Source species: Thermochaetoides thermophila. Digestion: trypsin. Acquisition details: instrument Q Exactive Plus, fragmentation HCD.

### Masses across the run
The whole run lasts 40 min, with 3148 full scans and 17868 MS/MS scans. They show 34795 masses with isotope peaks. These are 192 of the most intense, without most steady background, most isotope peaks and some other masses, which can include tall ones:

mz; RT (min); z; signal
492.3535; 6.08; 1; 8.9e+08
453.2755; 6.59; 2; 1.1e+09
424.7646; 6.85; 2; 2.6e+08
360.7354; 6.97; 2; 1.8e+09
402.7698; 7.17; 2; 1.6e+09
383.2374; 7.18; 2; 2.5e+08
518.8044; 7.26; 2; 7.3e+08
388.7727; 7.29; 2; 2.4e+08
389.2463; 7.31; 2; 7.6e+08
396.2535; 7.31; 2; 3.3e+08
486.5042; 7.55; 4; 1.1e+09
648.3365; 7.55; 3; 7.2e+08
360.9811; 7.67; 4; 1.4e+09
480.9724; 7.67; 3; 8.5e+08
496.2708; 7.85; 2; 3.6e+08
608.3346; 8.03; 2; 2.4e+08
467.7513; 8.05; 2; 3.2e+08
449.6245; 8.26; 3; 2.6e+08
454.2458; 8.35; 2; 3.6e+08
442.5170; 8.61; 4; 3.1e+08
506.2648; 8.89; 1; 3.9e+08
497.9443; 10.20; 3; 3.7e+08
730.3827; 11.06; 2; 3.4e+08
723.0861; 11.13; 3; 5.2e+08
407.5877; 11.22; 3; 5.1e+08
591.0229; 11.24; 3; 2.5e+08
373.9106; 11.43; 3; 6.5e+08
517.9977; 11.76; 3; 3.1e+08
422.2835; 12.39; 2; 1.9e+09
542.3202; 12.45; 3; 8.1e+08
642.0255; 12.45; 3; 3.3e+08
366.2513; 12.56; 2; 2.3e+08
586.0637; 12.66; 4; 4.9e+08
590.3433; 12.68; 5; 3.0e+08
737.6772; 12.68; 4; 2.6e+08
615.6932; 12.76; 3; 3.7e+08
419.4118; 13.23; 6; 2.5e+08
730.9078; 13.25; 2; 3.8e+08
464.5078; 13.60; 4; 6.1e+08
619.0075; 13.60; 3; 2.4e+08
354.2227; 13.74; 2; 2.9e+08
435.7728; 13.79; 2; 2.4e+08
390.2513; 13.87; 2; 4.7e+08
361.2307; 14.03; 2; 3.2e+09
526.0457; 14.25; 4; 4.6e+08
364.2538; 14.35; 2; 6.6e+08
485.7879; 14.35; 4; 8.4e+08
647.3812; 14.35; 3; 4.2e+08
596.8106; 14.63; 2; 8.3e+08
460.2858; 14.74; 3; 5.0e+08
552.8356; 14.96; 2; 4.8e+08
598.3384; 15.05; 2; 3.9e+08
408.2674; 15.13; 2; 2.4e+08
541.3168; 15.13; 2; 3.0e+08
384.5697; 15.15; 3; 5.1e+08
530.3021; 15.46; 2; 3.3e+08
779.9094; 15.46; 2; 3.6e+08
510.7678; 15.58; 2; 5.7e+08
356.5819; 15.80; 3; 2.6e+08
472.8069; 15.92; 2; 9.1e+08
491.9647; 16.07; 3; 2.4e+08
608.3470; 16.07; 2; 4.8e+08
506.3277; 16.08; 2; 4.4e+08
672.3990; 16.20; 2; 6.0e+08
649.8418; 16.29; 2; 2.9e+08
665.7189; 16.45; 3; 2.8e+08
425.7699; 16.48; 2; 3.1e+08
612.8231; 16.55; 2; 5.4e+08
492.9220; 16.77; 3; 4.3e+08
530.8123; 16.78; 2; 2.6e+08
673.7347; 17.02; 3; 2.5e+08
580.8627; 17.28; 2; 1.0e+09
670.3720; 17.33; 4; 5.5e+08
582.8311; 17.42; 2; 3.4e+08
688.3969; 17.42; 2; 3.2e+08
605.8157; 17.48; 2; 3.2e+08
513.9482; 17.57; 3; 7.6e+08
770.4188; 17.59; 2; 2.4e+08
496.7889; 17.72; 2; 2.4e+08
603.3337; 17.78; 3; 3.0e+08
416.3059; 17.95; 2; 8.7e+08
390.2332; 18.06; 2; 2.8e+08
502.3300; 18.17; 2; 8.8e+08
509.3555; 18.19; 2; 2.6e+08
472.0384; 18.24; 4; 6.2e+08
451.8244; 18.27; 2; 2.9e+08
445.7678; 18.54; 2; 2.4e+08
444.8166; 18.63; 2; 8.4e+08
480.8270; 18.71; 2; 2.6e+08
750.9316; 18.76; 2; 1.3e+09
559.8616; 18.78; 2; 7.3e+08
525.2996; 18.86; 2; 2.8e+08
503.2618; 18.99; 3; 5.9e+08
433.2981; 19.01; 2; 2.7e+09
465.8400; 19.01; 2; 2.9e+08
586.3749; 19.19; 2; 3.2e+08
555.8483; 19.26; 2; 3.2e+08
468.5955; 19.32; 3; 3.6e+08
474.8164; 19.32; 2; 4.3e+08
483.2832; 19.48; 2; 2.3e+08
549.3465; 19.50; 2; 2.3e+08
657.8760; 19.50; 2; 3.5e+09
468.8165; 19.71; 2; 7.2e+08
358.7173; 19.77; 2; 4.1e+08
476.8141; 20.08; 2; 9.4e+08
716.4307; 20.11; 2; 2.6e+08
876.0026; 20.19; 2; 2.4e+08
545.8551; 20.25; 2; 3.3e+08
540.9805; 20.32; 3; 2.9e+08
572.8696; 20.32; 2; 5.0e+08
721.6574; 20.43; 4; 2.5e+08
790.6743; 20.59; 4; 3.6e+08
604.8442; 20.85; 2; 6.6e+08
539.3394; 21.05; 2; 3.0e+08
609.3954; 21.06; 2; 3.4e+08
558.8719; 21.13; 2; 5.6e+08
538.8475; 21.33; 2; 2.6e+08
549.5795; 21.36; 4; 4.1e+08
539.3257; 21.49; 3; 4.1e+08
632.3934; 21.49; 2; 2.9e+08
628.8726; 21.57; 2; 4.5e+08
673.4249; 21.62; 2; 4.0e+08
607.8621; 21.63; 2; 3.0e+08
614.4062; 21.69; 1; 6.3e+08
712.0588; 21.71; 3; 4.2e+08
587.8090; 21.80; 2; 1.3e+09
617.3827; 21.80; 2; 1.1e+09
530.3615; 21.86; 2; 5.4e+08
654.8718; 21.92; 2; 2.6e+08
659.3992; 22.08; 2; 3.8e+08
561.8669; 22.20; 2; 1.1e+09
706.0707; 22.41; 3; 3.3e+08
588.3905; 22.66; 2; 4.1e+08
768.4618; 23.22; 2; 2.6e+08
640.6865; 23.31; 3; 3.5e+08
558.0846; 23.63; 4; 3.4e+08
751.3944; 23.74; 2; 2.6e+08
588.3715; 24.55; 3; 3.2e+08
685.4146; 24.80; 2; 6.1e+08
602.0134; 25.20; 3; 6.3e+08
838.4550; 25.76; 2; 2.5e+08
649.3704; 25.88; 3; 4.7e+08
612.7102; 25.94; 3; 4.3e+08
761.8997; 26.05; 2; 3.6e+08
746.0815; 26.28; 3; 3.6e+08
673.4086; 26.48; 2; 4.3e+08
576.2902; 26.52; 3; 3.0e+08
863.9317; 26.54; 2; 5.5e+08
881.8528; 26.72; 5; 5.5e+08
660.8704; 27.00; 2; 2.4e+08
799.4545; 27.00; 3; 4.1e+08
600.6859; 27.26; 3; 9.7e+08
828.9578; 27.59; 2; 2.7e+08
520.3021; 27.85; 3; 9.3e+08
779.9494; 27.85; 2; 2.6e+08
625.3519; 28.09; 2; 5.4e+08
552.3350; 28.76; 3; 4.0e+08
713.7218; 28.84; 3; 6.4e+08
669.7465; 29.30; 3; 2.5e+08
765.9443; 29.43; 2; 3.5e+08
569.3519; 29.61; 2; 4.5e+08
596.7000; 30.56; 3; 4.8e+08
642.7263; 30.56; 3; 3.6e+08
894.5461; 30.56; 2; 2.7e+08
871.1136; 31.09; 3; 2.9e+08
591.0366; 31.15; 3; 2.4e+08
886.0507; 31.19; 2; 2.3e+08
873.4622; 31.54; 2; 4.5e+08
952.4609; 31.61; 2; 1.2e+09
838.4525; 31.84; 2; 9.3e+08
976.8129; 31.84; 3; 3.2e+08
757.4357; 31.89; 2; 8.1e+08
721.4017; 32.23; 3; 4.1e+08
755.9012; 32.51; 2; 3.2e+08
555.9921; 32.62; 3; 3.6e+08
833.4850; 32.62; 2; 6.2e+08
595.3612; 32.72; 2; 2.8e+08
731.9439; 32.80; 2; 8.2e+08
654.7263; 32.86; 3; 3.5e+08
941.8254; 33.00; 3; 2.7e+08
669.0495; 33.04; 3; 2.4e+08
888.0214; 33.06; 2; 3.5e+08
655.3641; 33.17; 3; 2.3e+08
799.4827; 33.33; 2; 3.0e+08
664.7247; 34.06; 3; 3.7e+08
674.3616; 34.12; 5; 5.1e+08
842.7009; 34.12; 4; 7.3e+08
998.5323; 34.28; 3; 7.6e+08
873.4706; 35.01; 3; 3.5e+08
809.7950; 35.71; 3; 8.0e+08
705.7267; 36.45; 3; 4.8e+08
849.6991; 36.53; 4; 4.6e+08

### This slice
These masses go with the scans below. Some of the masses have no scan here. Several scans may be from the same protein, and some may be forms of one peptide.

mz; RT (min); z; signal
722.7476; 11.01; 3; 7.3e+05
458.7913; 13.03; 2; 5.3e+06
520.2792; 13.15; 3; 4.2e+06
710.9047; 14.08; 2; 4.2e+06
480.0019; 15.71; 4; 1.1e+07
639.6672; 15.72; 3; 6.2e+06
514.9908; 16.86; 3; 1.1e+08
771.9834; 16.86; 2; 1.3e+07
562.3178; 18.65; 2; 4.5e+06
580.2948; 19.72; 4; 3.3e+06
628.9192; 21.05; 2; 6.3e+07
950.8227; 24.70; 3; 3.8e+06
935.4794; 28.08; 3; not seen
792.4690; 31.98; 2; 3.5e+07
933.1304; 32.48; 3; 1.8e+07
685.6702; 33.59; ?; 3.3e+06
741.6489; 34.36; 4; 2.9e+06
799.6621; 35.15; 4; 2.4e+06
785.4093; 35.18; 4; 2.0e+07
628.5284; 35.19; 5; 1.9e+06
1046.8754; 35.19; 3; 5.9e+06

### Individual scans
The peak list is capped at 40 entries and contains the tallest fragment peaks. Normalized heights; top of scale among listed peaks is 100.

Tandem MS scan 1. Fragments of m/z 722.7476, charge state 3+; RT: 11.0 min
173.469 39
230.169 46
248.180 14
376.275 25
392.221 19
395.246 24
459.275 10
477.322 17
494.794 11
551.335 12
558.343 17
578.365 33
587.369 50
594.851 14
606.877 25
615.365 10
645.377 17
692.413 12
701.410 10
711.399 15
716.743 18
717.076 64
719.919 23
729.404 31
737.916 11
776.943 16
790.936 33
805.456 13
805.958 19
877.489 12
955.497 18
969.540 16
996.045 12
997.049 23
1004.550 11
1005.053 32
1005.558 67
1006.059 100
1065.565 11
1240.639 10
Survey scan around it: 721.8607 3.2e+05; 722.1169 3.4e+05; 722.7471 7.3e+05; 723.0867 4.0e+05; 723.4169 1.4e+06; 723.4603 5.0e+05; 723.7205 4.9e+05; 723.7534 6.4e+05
Fragment annotation:
| m/z | ion |
|---|---|
| 230.169 | tag ion |
| 376.275 | y1 |
| 395.246 | b3++ |
| 477.322 | y2 |
| 494.794 | b5++ |
| 551.335 | b6++ |
| 578.365 | y3 |
| 594.851 | b7++ |
| 645.377 | b8++ |
| 692.413 | y4 |
| 716.743 | prec-H2O+++ |
| 717.076 | prec-NH3+++ |
| 729.404 | b10-NH3++ |
| 737.916 | b10++ |
| 877.489 | y6 |
| 1065.565 | y8 |
ID: [TMT6plex]-SK[TMT6plex]DAQLSTANNTTK[TMT6plex]
P(correct): 0.98
Likely also present: [TMT6plex]-TQVGNPEGPNK[TMT6plex]PNK[TMT6plex]/3 at m/z 723.09, with b2 459.275, b3 558.343, y3 587.369, b4 615.365, b7 955.497

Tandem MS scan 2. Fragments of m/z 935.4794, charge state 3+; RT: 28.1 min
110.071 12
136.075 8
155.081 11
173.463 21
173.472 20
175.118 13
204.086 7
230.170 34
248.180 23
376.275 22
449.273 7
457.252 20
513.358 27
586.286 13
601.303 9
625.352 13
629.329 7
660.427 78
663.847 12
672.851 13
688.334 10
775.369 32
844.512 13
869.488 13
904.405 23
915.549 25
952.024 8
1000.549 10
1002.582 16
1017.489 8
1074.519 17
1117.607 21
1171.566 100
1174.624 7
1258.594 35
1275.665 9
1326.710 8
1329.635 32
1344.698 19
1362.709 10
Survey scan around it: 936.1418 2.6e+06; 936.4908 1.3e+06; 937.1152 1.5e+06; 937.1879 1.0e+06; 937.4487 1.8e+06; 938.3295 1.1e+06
Fragment annotation:
| m/z | ion |
|---|---|
| 155.081 | int(PG) |
| 175.118 | y1 |
| 230.170 | tag ion |
| 457.252 | y4 |
| 513.358 | b3 |
| 586.286 | y12++ |
| 601.303 | y6 |
| 660.427 | b4 |
| 688.334 | y7 |
| 775.369 | y8 |
| 844.512 | b6 |
| 904.405 | y9 |
| 915.549 | b7 |
| 1002.582 | b8 |
| 1017.489 | y10 |
| 1074.519 | y11 |
| 1117.607 | b9 |
| 1171.566 | y12 |
| 1174.624 | b10 |
| 1258.594 | y13 |
| 1275.665 | b11 |
| 1329.635 | y14 |
| 1344.698 | b12-H2O |
| 1362.709 | b12 |
ID: [TMT6plex]-IGIFPSASDGTSLASPGLESSGSPGQR
P(correct): 0.99

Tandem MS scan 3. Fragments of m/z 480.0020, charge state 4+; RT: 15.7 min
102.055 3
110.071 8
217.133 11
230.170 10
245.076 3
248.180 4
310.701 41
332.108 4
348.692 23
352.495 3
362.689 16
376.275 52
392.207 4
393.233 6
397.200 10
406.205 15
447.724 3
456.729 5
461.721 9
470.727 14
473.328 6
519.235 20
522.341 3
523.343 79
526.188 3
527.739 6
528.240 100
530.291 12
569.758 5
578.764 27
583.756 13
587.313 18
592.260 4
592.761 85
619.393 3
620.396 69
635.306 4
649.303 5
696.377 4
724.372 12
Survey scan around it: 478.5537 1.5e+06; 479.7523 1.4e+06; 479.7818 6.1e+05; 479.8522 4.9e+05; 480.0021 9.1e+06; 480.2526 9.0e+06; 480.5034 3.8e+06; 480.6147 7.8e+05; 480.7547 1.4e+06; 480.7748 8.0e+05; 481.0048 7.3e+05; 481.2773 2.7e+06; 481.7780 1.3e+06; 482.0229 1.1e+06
Fragment annotation:
| m/z | ion |
|---|---|
| 102.055 | imm E |
| 110.071 | imm H |
| 230.170 | tag ion |
| 245.076 | int(ED) |
| 310.701 | y3++ |
| 332.108 | int(SED) |
| 352.495 | b7+++ |
| 362.689 | b4++ |
| 376.275 | y1 |
| 393.233 | b1 |
| 397.200 | b5-H2O++ |
| 406.205 | b5++ |
| 461.721 | b6-H2O++ |
| 470.727 | b6++ |
| 519.235 | b7-H2O++ |
| 523.343 | y2 |
| 528.240 | b7++ |
| 530.291 | b2 |
| 583.756 | b8-H2O++ |
| 587.313 | b3 |
| 592.761 | b8++ |
| 620.396 | y3 |
| 649.303 | b9++ |
| 696.377 | a4 |
| 724.372 | b4 |
ID: [TMT6plex]-YHGHSEDEIPFK[TMT6plex]
P(correct): 0.99

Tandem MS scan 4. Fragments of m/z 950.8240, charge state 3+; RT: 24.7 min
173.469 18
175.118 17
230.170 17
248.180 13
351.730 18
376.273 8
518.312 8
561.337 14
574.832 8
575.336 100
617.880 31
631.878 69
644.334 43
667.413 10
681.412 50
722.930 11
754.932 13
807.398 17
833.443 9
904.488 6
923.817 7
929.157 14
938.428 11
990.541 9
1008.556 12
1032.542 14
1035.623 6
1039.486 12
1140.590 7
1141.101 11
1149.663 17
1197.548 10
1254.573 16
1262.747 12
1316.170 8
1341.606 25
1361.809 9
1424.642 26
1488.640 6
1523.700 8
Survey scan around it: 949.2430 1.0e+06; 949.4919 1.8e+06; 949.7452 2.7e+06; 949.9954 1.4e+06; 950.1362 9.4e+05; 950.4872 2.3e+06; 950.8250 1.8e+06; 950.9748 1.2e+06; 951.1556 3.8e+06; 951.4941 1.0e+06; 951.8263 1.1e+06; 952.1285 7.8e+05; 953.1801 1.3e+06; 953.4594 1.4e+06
Fragment annotation:
| m/z | ion |
|---|---|
| 175.118 | y1 |
| 230.170 | tag ion |
| 351.730 | b2++ |
| 518.312 | b5++ |
| 575.336 | b6++ |
| 631.878 | b7++ |
| 644.334 | y6 |
| 681.412 | b8++ |
| 754.932 | b9++ |
| 807.398 | y7 |
| 929.157 | prec-CH4SO+++ |
| 1035.623 | b5 |
| 1039.486 | y9 |
| 1149.663 | b6 |
| 1197.548 | y11 |
| 1254.573 | y12 |
| 1262.747 | b7 |
| 1341.606 | y13 |
| 1361.809 | b8 |
| 1424.642 | y14-CH4SO |
| 1488.640 | y14 |
ID: [TMT6plex]-K[TMT6plex]DLYGNIVM[Oxidation]SGGTTMYPGLSDR with an M+1 precursor
P(correct): 0.99

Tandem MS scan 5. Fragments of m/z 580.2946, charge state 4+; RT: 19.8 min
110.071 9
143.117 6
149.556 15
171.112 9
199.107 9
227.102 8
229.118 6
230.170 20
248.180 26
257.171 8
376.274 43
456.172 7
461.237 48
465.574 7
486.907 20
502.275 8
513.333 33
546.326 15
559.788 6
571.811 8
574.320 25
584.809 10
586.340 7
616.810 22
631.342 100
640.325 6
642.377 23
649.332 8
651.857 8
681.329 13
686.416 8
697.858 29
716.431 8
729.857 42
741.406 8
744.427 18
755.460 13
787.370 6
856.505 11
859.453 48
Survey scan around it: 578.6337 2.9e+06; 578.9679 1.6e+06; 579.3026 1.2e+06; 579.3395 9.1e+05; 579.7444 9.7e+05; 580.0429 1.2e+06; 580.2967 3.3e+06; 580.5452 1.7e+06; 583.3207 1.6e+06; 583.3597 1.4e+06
Fragment annotation: no assignments
ID: unidentified

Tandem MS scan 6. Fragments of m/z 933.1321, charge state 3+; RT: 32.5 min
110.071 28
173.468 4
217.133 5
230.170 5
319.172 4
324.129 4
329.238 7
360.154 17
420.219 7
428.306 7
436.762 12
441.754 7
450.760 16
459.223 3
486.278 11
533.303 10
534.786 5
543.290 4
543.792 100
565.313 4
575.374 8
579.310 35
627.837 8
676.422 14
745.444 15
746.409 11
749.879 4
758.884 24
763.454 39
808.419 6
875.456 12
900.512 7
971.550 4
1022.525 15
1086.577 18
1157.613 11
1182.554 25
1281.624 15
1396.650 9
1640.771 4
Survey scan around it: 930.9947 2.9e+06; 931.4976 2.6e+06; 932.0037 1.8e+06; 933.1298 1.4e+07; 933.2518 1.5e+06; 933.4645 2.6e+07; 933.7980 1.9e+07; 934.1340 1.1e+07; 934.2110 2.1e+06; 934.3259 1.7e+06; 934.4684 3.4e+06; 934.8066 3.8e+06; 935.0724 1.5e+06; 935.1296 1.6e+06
Fragment annotation:
| m/z | ion |
|---|---|
| 110.071 | imm H |
| 230.170 | tag ion |
| 319.172 | y3 |
| 324.129 | int(HAD) |
| 329.238 | b1 |
| 360.154 | int(PFD) |
| 420.219 | y4 |
| 428.306 | b2 |
| 441.754 | b6-H2O++ |
| 450.760 | b6++ |
| 459.223 | int(PFDV) |
| 486.278 | b7++ |
| 533.303 | y5 |
| 534.786 | b8-H2O++ |
| 543.792 | b8++ |
| 575.374 | b3 |
| 579.310 | b9++ |
| 627.837 | b10++ |
| 676.422 | b4 |
| 745.444 | b5-H2O |
| 746.409 | y7 |
| 749.879 | b12-H2O++ |
| 758.884 | b12++ |
| 763.454 | b5 |
| 808.419 | b13++ |
| 875.456 | y8 |
| 900.512 | b6 |
| 971.550 | b7 |
| 1022.525 | y9 |
| 1086.577 | b8 |
| 1157.613 | b9 |
| 1182.554 | y10 |
| 1281.624 | y11 |
| 1396.650 | y12 |
| 1640.771 | y14 |
ID: [TMT6plex]-VVFTSHADAPFDVC[Carbamidomethyl]FENVLTGSR
P(correct): 0.99

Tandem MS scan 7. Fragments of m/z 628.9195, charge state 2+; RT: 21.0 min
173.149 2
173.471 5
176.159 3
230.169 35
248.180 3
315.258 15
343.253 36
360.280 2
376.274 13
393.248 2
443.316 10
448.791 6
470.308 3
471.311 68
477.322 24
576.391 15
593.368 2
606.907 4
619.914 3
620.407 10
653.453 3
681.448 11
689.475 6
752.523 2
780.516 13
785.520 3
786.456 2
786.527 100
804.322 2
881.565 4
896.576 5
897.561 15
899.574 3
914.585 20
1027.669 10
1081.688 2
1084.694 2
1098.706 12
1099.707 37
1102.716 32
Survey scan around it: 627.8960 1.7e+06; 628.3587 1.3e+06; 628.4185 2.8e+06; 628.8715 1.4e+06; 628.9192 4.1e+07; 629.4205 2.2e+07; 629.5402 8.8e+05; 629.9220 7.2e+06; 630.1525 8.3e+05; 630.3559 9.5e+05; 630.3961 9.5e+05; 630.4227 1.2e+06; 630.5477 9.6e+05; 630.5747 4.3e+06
Fragment annotation:
| m/z | ion |
|---|---|
| 230.169 | tag ion |
| 315.258 | a1 |
| 343.253 | b1 |
| 376.274 | y1 |
| 443.316 | a2 |
| 448.791 | y6-H2O++ |
| 471.311 | b2 |
| 477.322 | y2 |
| 576.391 | y3 |
| 619.914 | prec-H2O++ |
| 620.407 | prec-NH3++ |
| 653.453 | a4 |
| 681.448 | b4 |
| 689.475 | y4 |
| 752.523 | a5 |
| 780.516 | b5 |
| 786.527 | y5 |
| 881.565 | b6 |
| 896.576 | y6-H2O |
| 897.561 | y6-NH3 |
| 914.585 | y6 |
ID: [TMT6plex]-LQPLVTK[TMT6plex]
P(correct): 0.99

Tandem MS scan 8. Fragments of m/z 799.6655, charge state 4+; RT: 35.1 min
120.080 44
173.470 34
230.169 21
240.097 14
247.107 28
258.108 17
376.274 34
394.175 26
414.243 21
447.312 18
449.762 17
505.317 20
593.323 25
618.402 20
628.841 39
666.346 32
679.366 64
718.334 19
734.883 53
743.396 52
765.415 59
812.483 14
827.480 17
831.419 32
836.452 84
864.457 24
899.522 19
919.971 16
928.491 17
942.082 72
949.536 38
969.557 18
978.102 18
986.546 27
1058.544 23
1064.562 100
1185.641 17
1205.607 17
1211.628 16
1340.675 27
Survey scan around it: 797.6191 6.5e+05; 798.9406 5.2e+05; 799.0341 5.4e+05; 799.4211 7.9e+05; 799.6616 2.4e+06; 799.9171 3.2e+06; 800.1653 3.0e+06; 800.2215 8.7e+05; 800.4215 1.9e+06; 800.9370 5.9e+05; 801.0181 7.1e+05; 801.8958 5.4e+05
Fragment annotation:
| m/z | ion |
|---|---|
| 120.080 | imm F |
| 230.169 | tag ion |
| 240.097 | int(EQ-H2O) |
| 258.108 | int(EQ) |
| 376.274 | y1 |
| 505.317 | y2 |
| 593.323 | y8++ |
| 618.402 | y3 |
| 628.841 | y9++ |
| 666.346 | b3 |
| 679.366 | y10++ |
| 734.883 | y11-NH3++ |
| 743.396 | y11++ |
| 765.415 | b4 |
| 812.483 | y4 |
| 836.452 | b5 |
| 864.457 | y13++ |
| 919.971 | y14-NH3++ |
| 928.491 | y14++ |
| 949.536 | b6 |
| 986.546 | y6 |
| 1064.562 | b7 |
| 1185.641 | y8 |
| 1211.628 | b8 |
| 1340.675 | b9 |
ID: [TMT6plex]-LC[Carbamidomethyl]YVALDFEQEIQTAAQSSH[Carbamidomethyl]LEK[TMT6plex]
P(correct): 0.90

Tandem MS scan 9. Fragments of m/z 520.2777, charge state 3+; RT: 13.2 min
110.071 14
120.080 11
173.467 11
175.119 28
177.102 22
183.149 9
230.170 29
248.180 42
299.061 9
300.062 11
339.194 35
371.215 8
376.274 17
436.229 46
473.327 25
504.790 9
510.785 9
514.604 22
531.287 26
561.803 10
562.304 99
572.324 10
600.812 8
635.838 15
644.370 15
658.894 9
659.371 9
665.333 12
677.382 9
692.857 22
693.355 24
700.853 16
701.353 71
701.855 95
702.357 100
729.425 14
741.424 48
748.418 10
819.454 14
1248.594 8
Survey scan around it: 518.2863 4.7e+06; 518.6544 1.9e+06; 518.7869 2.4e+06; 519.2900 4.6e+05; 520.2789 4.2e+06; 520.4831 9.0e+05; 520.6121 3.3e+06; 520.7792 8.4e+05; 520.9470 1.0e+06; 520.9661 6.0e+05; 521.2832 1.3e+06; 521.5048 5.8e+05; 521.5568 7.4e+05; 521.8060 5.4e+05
Fragment annotation:
| m/z | ion |
|---|---|
| 120.080 | imm F |
| 175.119 | y1 |
| 230.170 | tag ion |
| 436.229 | y3 |
| 504.790 | b4++ |
| 514.604 | prec-NH3+++ |
| 562.304 | b5++ |
| 600.812 | y7++ |
| 635.838 | b6++ |
| 692.857 | b7++ |
| 693.355 | b7++ isotope |
ID: [TMT6plex]-EK[TMT6plex]YEDFNR
P(correct): 0.98

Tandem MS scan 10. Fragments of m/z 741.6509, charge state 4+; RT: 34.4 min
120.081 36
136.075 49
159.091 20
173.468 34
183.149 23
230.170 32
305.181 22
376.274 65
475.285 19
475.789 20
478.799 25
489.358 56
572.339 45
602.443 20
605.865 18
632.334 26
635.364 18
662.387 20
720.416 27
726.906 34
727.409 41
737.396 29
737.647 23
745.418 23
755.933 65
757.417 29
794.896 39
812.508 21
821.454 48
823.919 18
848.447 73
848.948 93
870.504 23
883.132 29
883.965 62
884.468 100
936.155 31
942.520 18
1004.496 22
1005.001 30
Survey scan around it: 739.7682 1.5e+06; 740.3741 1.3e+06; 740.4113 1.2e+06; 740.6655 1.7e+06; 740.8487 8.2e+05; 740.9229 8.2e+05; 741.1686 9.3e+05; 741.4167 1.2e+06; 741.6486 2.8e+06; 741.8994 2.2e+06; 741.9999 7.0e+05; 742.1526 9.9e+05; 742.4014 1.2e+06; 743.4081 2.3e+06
Fragment annotation:
| m/z | ion |
|---|---|
| 120.081 | imm F |
| 230.170 | tag ion |
| 478.799 | b5++ |
| 635.364 | b8++ |
| 720.416 | b10++ |
| 737.396 | prec-NH3++++ |
| 737.647 | prec-NH3++++ isotope |
| 755.933 | b11++ |
| 821.454 | b12++ |
| 883.132 | y22+++ |
| 942.520 | b14++ |
| 1004.496 | y18++ |
| 1005.001 | y18++ isotope |
ID: [TMT6plex]-SPGK[TMT6plex]QPSEVAAMIEAFFGTERPR
P(correct): 0.90

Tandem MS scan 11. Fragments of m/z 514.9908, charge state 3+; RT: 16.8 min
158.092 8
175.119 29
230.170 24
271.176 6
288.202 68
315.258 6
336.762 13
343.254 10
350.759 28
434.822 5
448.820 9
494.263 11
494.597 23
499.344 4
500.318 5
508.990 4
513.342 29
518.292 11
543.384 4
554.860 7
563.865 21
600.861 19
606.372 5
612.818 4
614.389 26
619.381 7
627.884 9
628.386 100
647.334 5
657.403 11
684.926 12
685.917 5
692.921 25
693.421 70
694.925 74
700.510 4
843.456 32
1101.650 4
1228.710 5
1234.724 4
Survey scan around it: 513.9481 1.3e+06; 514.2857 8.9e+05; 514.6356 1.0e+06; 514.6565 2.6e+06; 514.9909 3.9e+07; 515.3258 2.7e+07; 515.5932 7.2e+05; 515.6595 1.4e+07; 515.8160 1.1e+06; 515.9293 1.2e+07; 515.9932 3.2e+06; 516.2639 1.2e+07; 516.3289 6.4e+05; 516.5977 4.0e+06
Fragment annotation:
| m/z | ion |
|---|---|
| 158.092 | y1-NH3 |
| 175.119 | y1 |
| 230.170 | tag ion |
| 271.176 | y2-NH3 |
| 288.202 | y2 |
| 315.258 | a1 |
| 343.254 | b1 |
| 350.759 | b2++ |
| 448.820 | b4++ |
| 508.990 | prec-H2O+++ |
| 513.342 | b5++ |
| 518.292 | y4 |
| 554.860 | b6-H2O++ |
| 563.865 | b6++ |
| 600.861 | y8++ |
| 619.381 | b7-H2O++ |
| 628.386 | b7++ |
| 647.334 | y5 |
| 684.926 | b8++ |
| 700.510 | b2 |
| 843.456 | y7 |
ID: [TMT6plex]-LK[TMT6plex]PVETELR
P(correct): 0.99

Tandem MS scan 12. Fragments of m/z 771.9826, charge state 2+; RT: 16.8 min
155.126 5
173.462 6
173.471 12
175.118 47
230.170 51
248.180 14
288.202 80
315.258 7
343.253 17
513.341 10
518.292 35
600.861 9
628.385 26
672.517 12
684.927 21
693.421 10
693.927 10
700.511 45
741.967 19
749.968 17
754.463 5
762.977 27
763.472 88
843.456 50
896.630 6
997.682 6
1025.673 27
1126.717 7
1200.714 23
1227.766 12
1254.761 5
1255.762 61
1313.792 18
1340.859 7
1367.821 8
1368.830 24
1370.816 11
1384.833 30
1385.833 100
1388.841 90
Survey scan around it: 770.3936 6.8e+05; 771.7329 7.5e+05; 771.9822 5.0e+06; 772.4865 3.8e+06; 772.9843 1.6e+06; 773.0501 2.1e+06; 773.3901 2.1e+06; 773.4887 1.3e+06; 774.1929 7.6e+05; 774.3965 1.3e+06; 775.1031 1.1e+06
Same neutral mass as scan 11, at another charge and at about the same time. Shared peaks include scan 11's b5++, b7++, b8++, y1, y2, y4, y7 and y8++.
Fragment annotation:
| m/z | ion |
|---|---|
| 175.118 | y1 |
| 230.170 | tag ion |
| 288.202 | y2 |
| 315.258 | a1 |
| 343.253 | b1 |
| 513.341 | b5++ |
| 518.292 | y4 |
| 600.861 | y8++ |
| 628.385 | b7++ |
| 672.517 | a2 |
| 684.927 | b8++ |
| 700.511 | b2 |
| 762.977 | prec-H2O++ |
| 763.472 | prec-NH3++ |
| 843.456 | y7 |
| 896.630 | b4 |
| 997.682 | a5 |
| 1025.673 | b5 |
| 1126.717 | b6 |
| 1200.714 | y8 |
| 1227.766 | a7 |
| 1255.762 | b7 |
ID: [TMT6plex]-LK[TMT6plex]PVETELR
P(correct): 0.99

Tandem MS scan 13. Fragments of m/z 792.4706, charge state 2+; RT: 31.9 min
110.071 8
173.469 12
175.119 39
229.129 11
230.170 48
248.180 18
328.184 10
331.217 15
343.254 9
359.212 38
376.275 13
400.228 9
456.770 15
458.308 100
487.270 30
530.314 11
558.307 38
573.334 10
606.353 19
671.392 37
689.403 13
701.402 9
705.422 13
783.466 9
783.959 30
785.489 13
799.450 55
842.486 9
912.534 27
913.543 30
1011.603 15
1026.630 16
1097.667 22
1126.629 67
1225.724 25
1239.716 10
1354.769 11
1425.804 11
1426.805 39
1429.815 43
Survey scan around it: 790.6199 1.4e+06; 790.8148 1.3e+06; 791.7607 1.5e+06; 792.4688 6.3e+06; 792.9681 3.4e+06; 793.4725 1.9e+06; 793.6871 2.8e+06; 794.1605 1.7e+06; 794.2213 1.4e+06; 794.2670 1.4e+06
Fragment annotation:
| m/z | ion |
|---|---|
| 175.119 | y1 |
| 229.129 | y2-NH3 |
| 230.170 | tag ion |
| 328.184 | int(LVD) |
| 331.217 | a1 |
| 359.212 | b1 |
| 458.308 | y4 |
| 487.270 | b2 |
| 530.314 | a3 |
| 558.307 | b3 |
| 573.334 | y5 |
| 671.392 | b4 |
| 783.466 | prec-H2O++ |
| 783.959 | prec-NH3++ |
| 785.489 | y7 |
| 799.450 | b5 |
| 912.534 | b6 |
| 913.543 | y8 |
| 1011.603 | b7 |
| 1026.630 | y9 |
| 1097.667 | y10 |
| 1126.629 | b8 |
| 1225.724 | y11 |
| 1239.716 | b9 |
ID: [TMT6plex]-EQALQLVDLVAR
P(correct): 0.99

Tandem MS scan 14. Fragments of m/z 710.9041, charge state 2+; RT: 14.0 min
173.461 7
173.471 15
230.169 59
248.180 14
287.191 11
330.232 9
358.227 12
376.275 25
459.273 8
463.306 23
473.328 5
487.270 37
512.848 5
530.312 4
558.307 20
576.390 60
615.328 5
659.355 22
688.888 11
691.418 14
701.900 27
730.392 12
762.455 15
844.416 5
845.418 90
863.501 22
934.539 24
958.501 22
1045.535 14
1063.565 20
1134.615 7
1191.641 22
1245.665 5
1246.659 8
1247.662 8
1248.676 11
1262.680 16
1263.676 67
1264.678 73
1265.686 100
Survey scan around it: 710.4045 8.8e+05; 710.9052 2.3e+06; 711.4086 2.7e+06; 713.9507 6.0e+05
Fragment annotation:
| m/z | ion |
|---|---|
| 230.169 | tag ion |
| 287.191 | b1 |
| 330.232 | a2 |
| 358.227 | b2 |
| 376.275 | y1 |
| 459.273 | a3 |
| 463.306 | y2 |
| 487.270 | b3 |
| 530.312 | a4 |
| 558.307 | b4 |
| 576.390 | y3 |
| 659.355 | b5 |
| 691.418 | y4 |
| 701.900 | prec-H2O++ |
| 730.392 | b6 |
| 762.455 | y5 |
| 845.418 | b7 |
| 863.501 | y6 |
| 934.539 | y7 |
| 958.501 | b8 |
| 1045.535 | b9 |
| 1134.615 | y9 |
ID: [TMT6plex]-GAEATADLSK[TMT6plex]
P(correct): 0.99

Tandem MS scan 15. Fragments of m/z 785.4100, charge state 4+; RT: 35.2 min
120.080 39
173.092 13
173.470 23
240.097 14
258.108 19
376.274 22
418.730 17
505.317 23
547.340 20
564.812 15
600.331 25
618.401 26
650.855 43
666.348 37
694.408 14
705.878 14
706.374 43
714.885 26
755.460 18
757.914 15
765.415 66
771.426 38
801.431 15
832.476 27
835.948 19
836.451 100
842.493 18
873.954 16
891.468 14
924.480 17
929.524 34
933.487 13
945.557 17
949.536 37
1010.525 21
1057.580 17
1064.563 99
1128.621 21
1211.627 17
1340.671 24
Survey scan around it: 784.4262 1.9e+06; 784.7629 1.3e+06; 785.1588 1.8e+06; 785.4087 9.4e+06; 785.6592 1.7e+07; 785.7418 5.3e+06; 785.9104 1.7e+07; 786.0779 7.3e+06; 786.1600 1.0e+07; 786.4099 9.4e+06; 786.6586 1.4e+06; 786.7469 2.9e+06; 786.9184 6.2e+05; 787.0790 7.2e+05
Compared with scan 8, this peptide measures about 57.02 Da lighter. Shared peaks include scan 8's b5, b6, b7, b8, b9, y1, y2 and y3. Shifted by that mass, divided by the ion's charge: that scan's y4 to 755.460, y6 to 929.524, y8 to 1128.621, y8++ to 564.812, y9++ to 600.331.
Fragment annotation:
| m/z | ion |
|---|---|
| 120.080 | imm F |
| 173.092 | int(TA) |
| 240.097 | int(EQ-H2O) |
| 258.108 | int(EQ) |
| 376.274 | y1 |
| 505.317 | y2 |
| 564.812 | y8++ |
| 600.331 | y9++ |
| 618.401 | y3 |
| 650.855 | y10++ |
| 666.348 | b3 |
| 705.878 | y11-H2O++ |
| 706.374 | y11-NH3++ |
| 714.885 | y11++ |
| 755.460 | y4 |
| 765.415 | b4 |
| 771.426 | y12++ |
| 835.948 | y13++ |
| 836.451 | b5 |
| 842.493 | y5 |
| 891.468 | y14-NH3++ |
| 929.524 | y6 |
| 949.536 | b6 |
| 1057.580 | y7 |
| 1064.563 | b7 |
| 1128.621 | y8 |
| 1211.627 | b8 |
| 1340.671 | b9 |
ID: [TMT6plex]-LC[Carbamidomethyl]YVALDFEQEIQTAAQSSHLEK[TMT6plex]
P(correct): 0.99

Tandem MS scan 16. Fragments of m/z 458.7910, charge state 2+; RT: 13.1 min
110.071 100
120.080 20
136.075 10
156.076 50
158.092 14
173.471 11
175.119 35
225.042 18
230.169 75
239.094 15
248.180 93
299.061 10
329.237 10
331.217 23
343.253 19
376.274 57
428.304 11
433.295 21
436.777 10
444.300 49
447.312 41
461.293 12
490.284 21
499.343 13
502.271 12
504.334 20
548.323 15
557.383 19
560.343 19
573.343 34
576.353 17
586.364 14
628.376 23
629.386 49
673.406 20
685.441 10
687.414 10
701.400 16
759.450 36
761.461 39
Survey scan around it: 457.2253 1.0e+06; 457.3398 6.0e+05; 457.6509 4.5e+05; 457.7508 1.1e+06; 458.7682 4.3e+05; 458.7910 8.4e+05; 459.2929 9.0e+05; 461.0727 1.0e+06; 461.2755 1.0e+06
Fragment annotation:
| m/z | ion |
|---|---|
| 158.092 | y1-NH3 |
| 175.119 | y1 |
| 230.169 | tag ion |
| 331.217 | b1 |
| 444.300 | b2 |
| 557.383 | b3 |
| 586.364 | y6 |
| 685.441 | b5 |
ID: [TMT6plex]-TLIAGGR
P(correct): 0.70
Also possible: another sequence or form, probability 0.30

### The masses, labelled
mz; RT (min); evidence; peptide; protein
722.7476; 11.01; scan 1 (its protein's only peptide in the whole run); [TMT6plex]-SK[TMT6plex]DAQLSTANNTTK[TMT6plex]; Putative ARF guanyl-nucleotide exchange factor (G0SB64) (rests on one peptide)
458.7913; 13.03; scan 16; [TMT6plex]-TLIAGGR (uncertain); PUM-HD domain-containing protein (G0S0I6), if the peptide is right
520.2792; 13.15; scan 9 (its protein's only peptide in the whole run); [TMT6plex]-EK[TMT6plex]YEDFNR; Adenylate cyclase (G0SCD7) (rests on one peptide)
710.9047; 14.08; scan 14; [TMT6plex]-GAEATADLSK[TMT6plex]; PUM-HD domain-containing protein (G0S0I6)
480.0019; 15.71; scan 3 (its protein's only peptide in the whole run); [TMT6plex]-YHGHSEDEIPFK[TMT6plex]; Amino acid permease/ SLC12A domain-containing protein (G0RZ58) (rests on one peptide)
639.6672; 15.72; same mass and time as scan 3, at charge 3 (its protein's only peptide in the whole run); [TMT6plex]-YHGHSEDEIPFK[TMT6plex]; Amino acid permease/ SLC12A domain-containing protein (G0RZ58) (rests on one peptide)
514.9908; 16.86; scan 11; [TMT6plex]-LK[TMT6plex]PVETELR; GOLD domain-containing protein (G0SDI1)
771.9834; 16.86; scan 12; [TMT6plex]-LK[TMT6plex]PVETELR; GOLD domain-containing protein (G0SDI1)
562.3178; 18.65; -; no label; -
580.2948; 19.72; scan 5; no label; -
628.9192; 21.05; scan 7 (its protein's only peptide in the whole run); [TMT6plex]-LQPLVTK[TMT6plex]; MADS-box domain-containing protein (G0S1A1) (rests on one peptide)
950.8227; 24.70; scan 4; [TMT6plex]-K[TMT6plex]DLYGNIVM[Oxidation]SGGTTMYPGLSDR with an M+1 precursor; Actin (G0SE15)
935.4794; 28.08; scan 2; [TMT6plex]-IGIFPSASDGTSLASPGLESSGSPGQR; Putative ADP-ribosylation factor (G0S432)
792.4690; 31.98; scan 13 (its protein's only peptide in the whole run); [TMT6plex]-EQALQLVDLVAR; Fms interacting protein (G0SC89) (rests on one peptide)
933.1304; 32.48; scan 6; [TMT6plex]-VVFTSHADAPFDVC[Carbamidomethyl]FENVLTGSR; GOLD domain-containing protein (G0SDI1)
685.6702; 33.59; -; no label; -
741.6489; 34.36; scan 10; [TMT6plex]-SPGK[TMT6plex]QPSEVAAMIEAFFGTERPR; Putative ADP-ribosylation factor (G0S432)
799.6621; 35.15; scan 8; [TMT6plex]-LC[Carbamidomethyl]YVALDFEQEIQTAAQSSH[Carbamidomethyl]LEK[TMT6plex]; Actin (G0SE15)
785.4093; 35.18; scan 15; [TMT6plex]-LC[Carbamidomethyl]YVALDFEQEIQTAAQSSHLEK[TMT6plex]; Actin (G0SE15)
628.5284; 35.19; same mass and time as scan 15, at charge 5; [TMT6plex]-LC[Carbamidomethyl]YVALDFEQEIQTAAQSSHLEK[TMT6plex]; Actin (G0SE15)
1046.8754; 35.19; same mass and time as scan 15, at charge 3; [TMT6plex]-LC[Carbamidomethyl]YVALDFEQEIQTAAQSSHLEK[TMT6plex]; Actin (G0SE15)

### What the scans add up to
- Scans 2 and 10: 2 peptides of Putative ADP-ribosylation factor (CTHT_0022370, G0S432, Chaetomium thermophilum). These scans cover residues 236-262 and 1389-1411 of its 1801 residues.
- Scans 4, 8 and 15: 2 peptides of Actin (CTHT_0062070, G0SE15, Chaetomium thermophilum). These scans cover residues 216-238 and 291-312 of its 375 residues.
- Scans 6, 11 and 12: 2 peptides of GOLD domain-containing protein (CTHT_0051870, G0SDI1, Chaetomium thermophilum). These scans cover residues 92-114 and 145-153 of its 219 residues.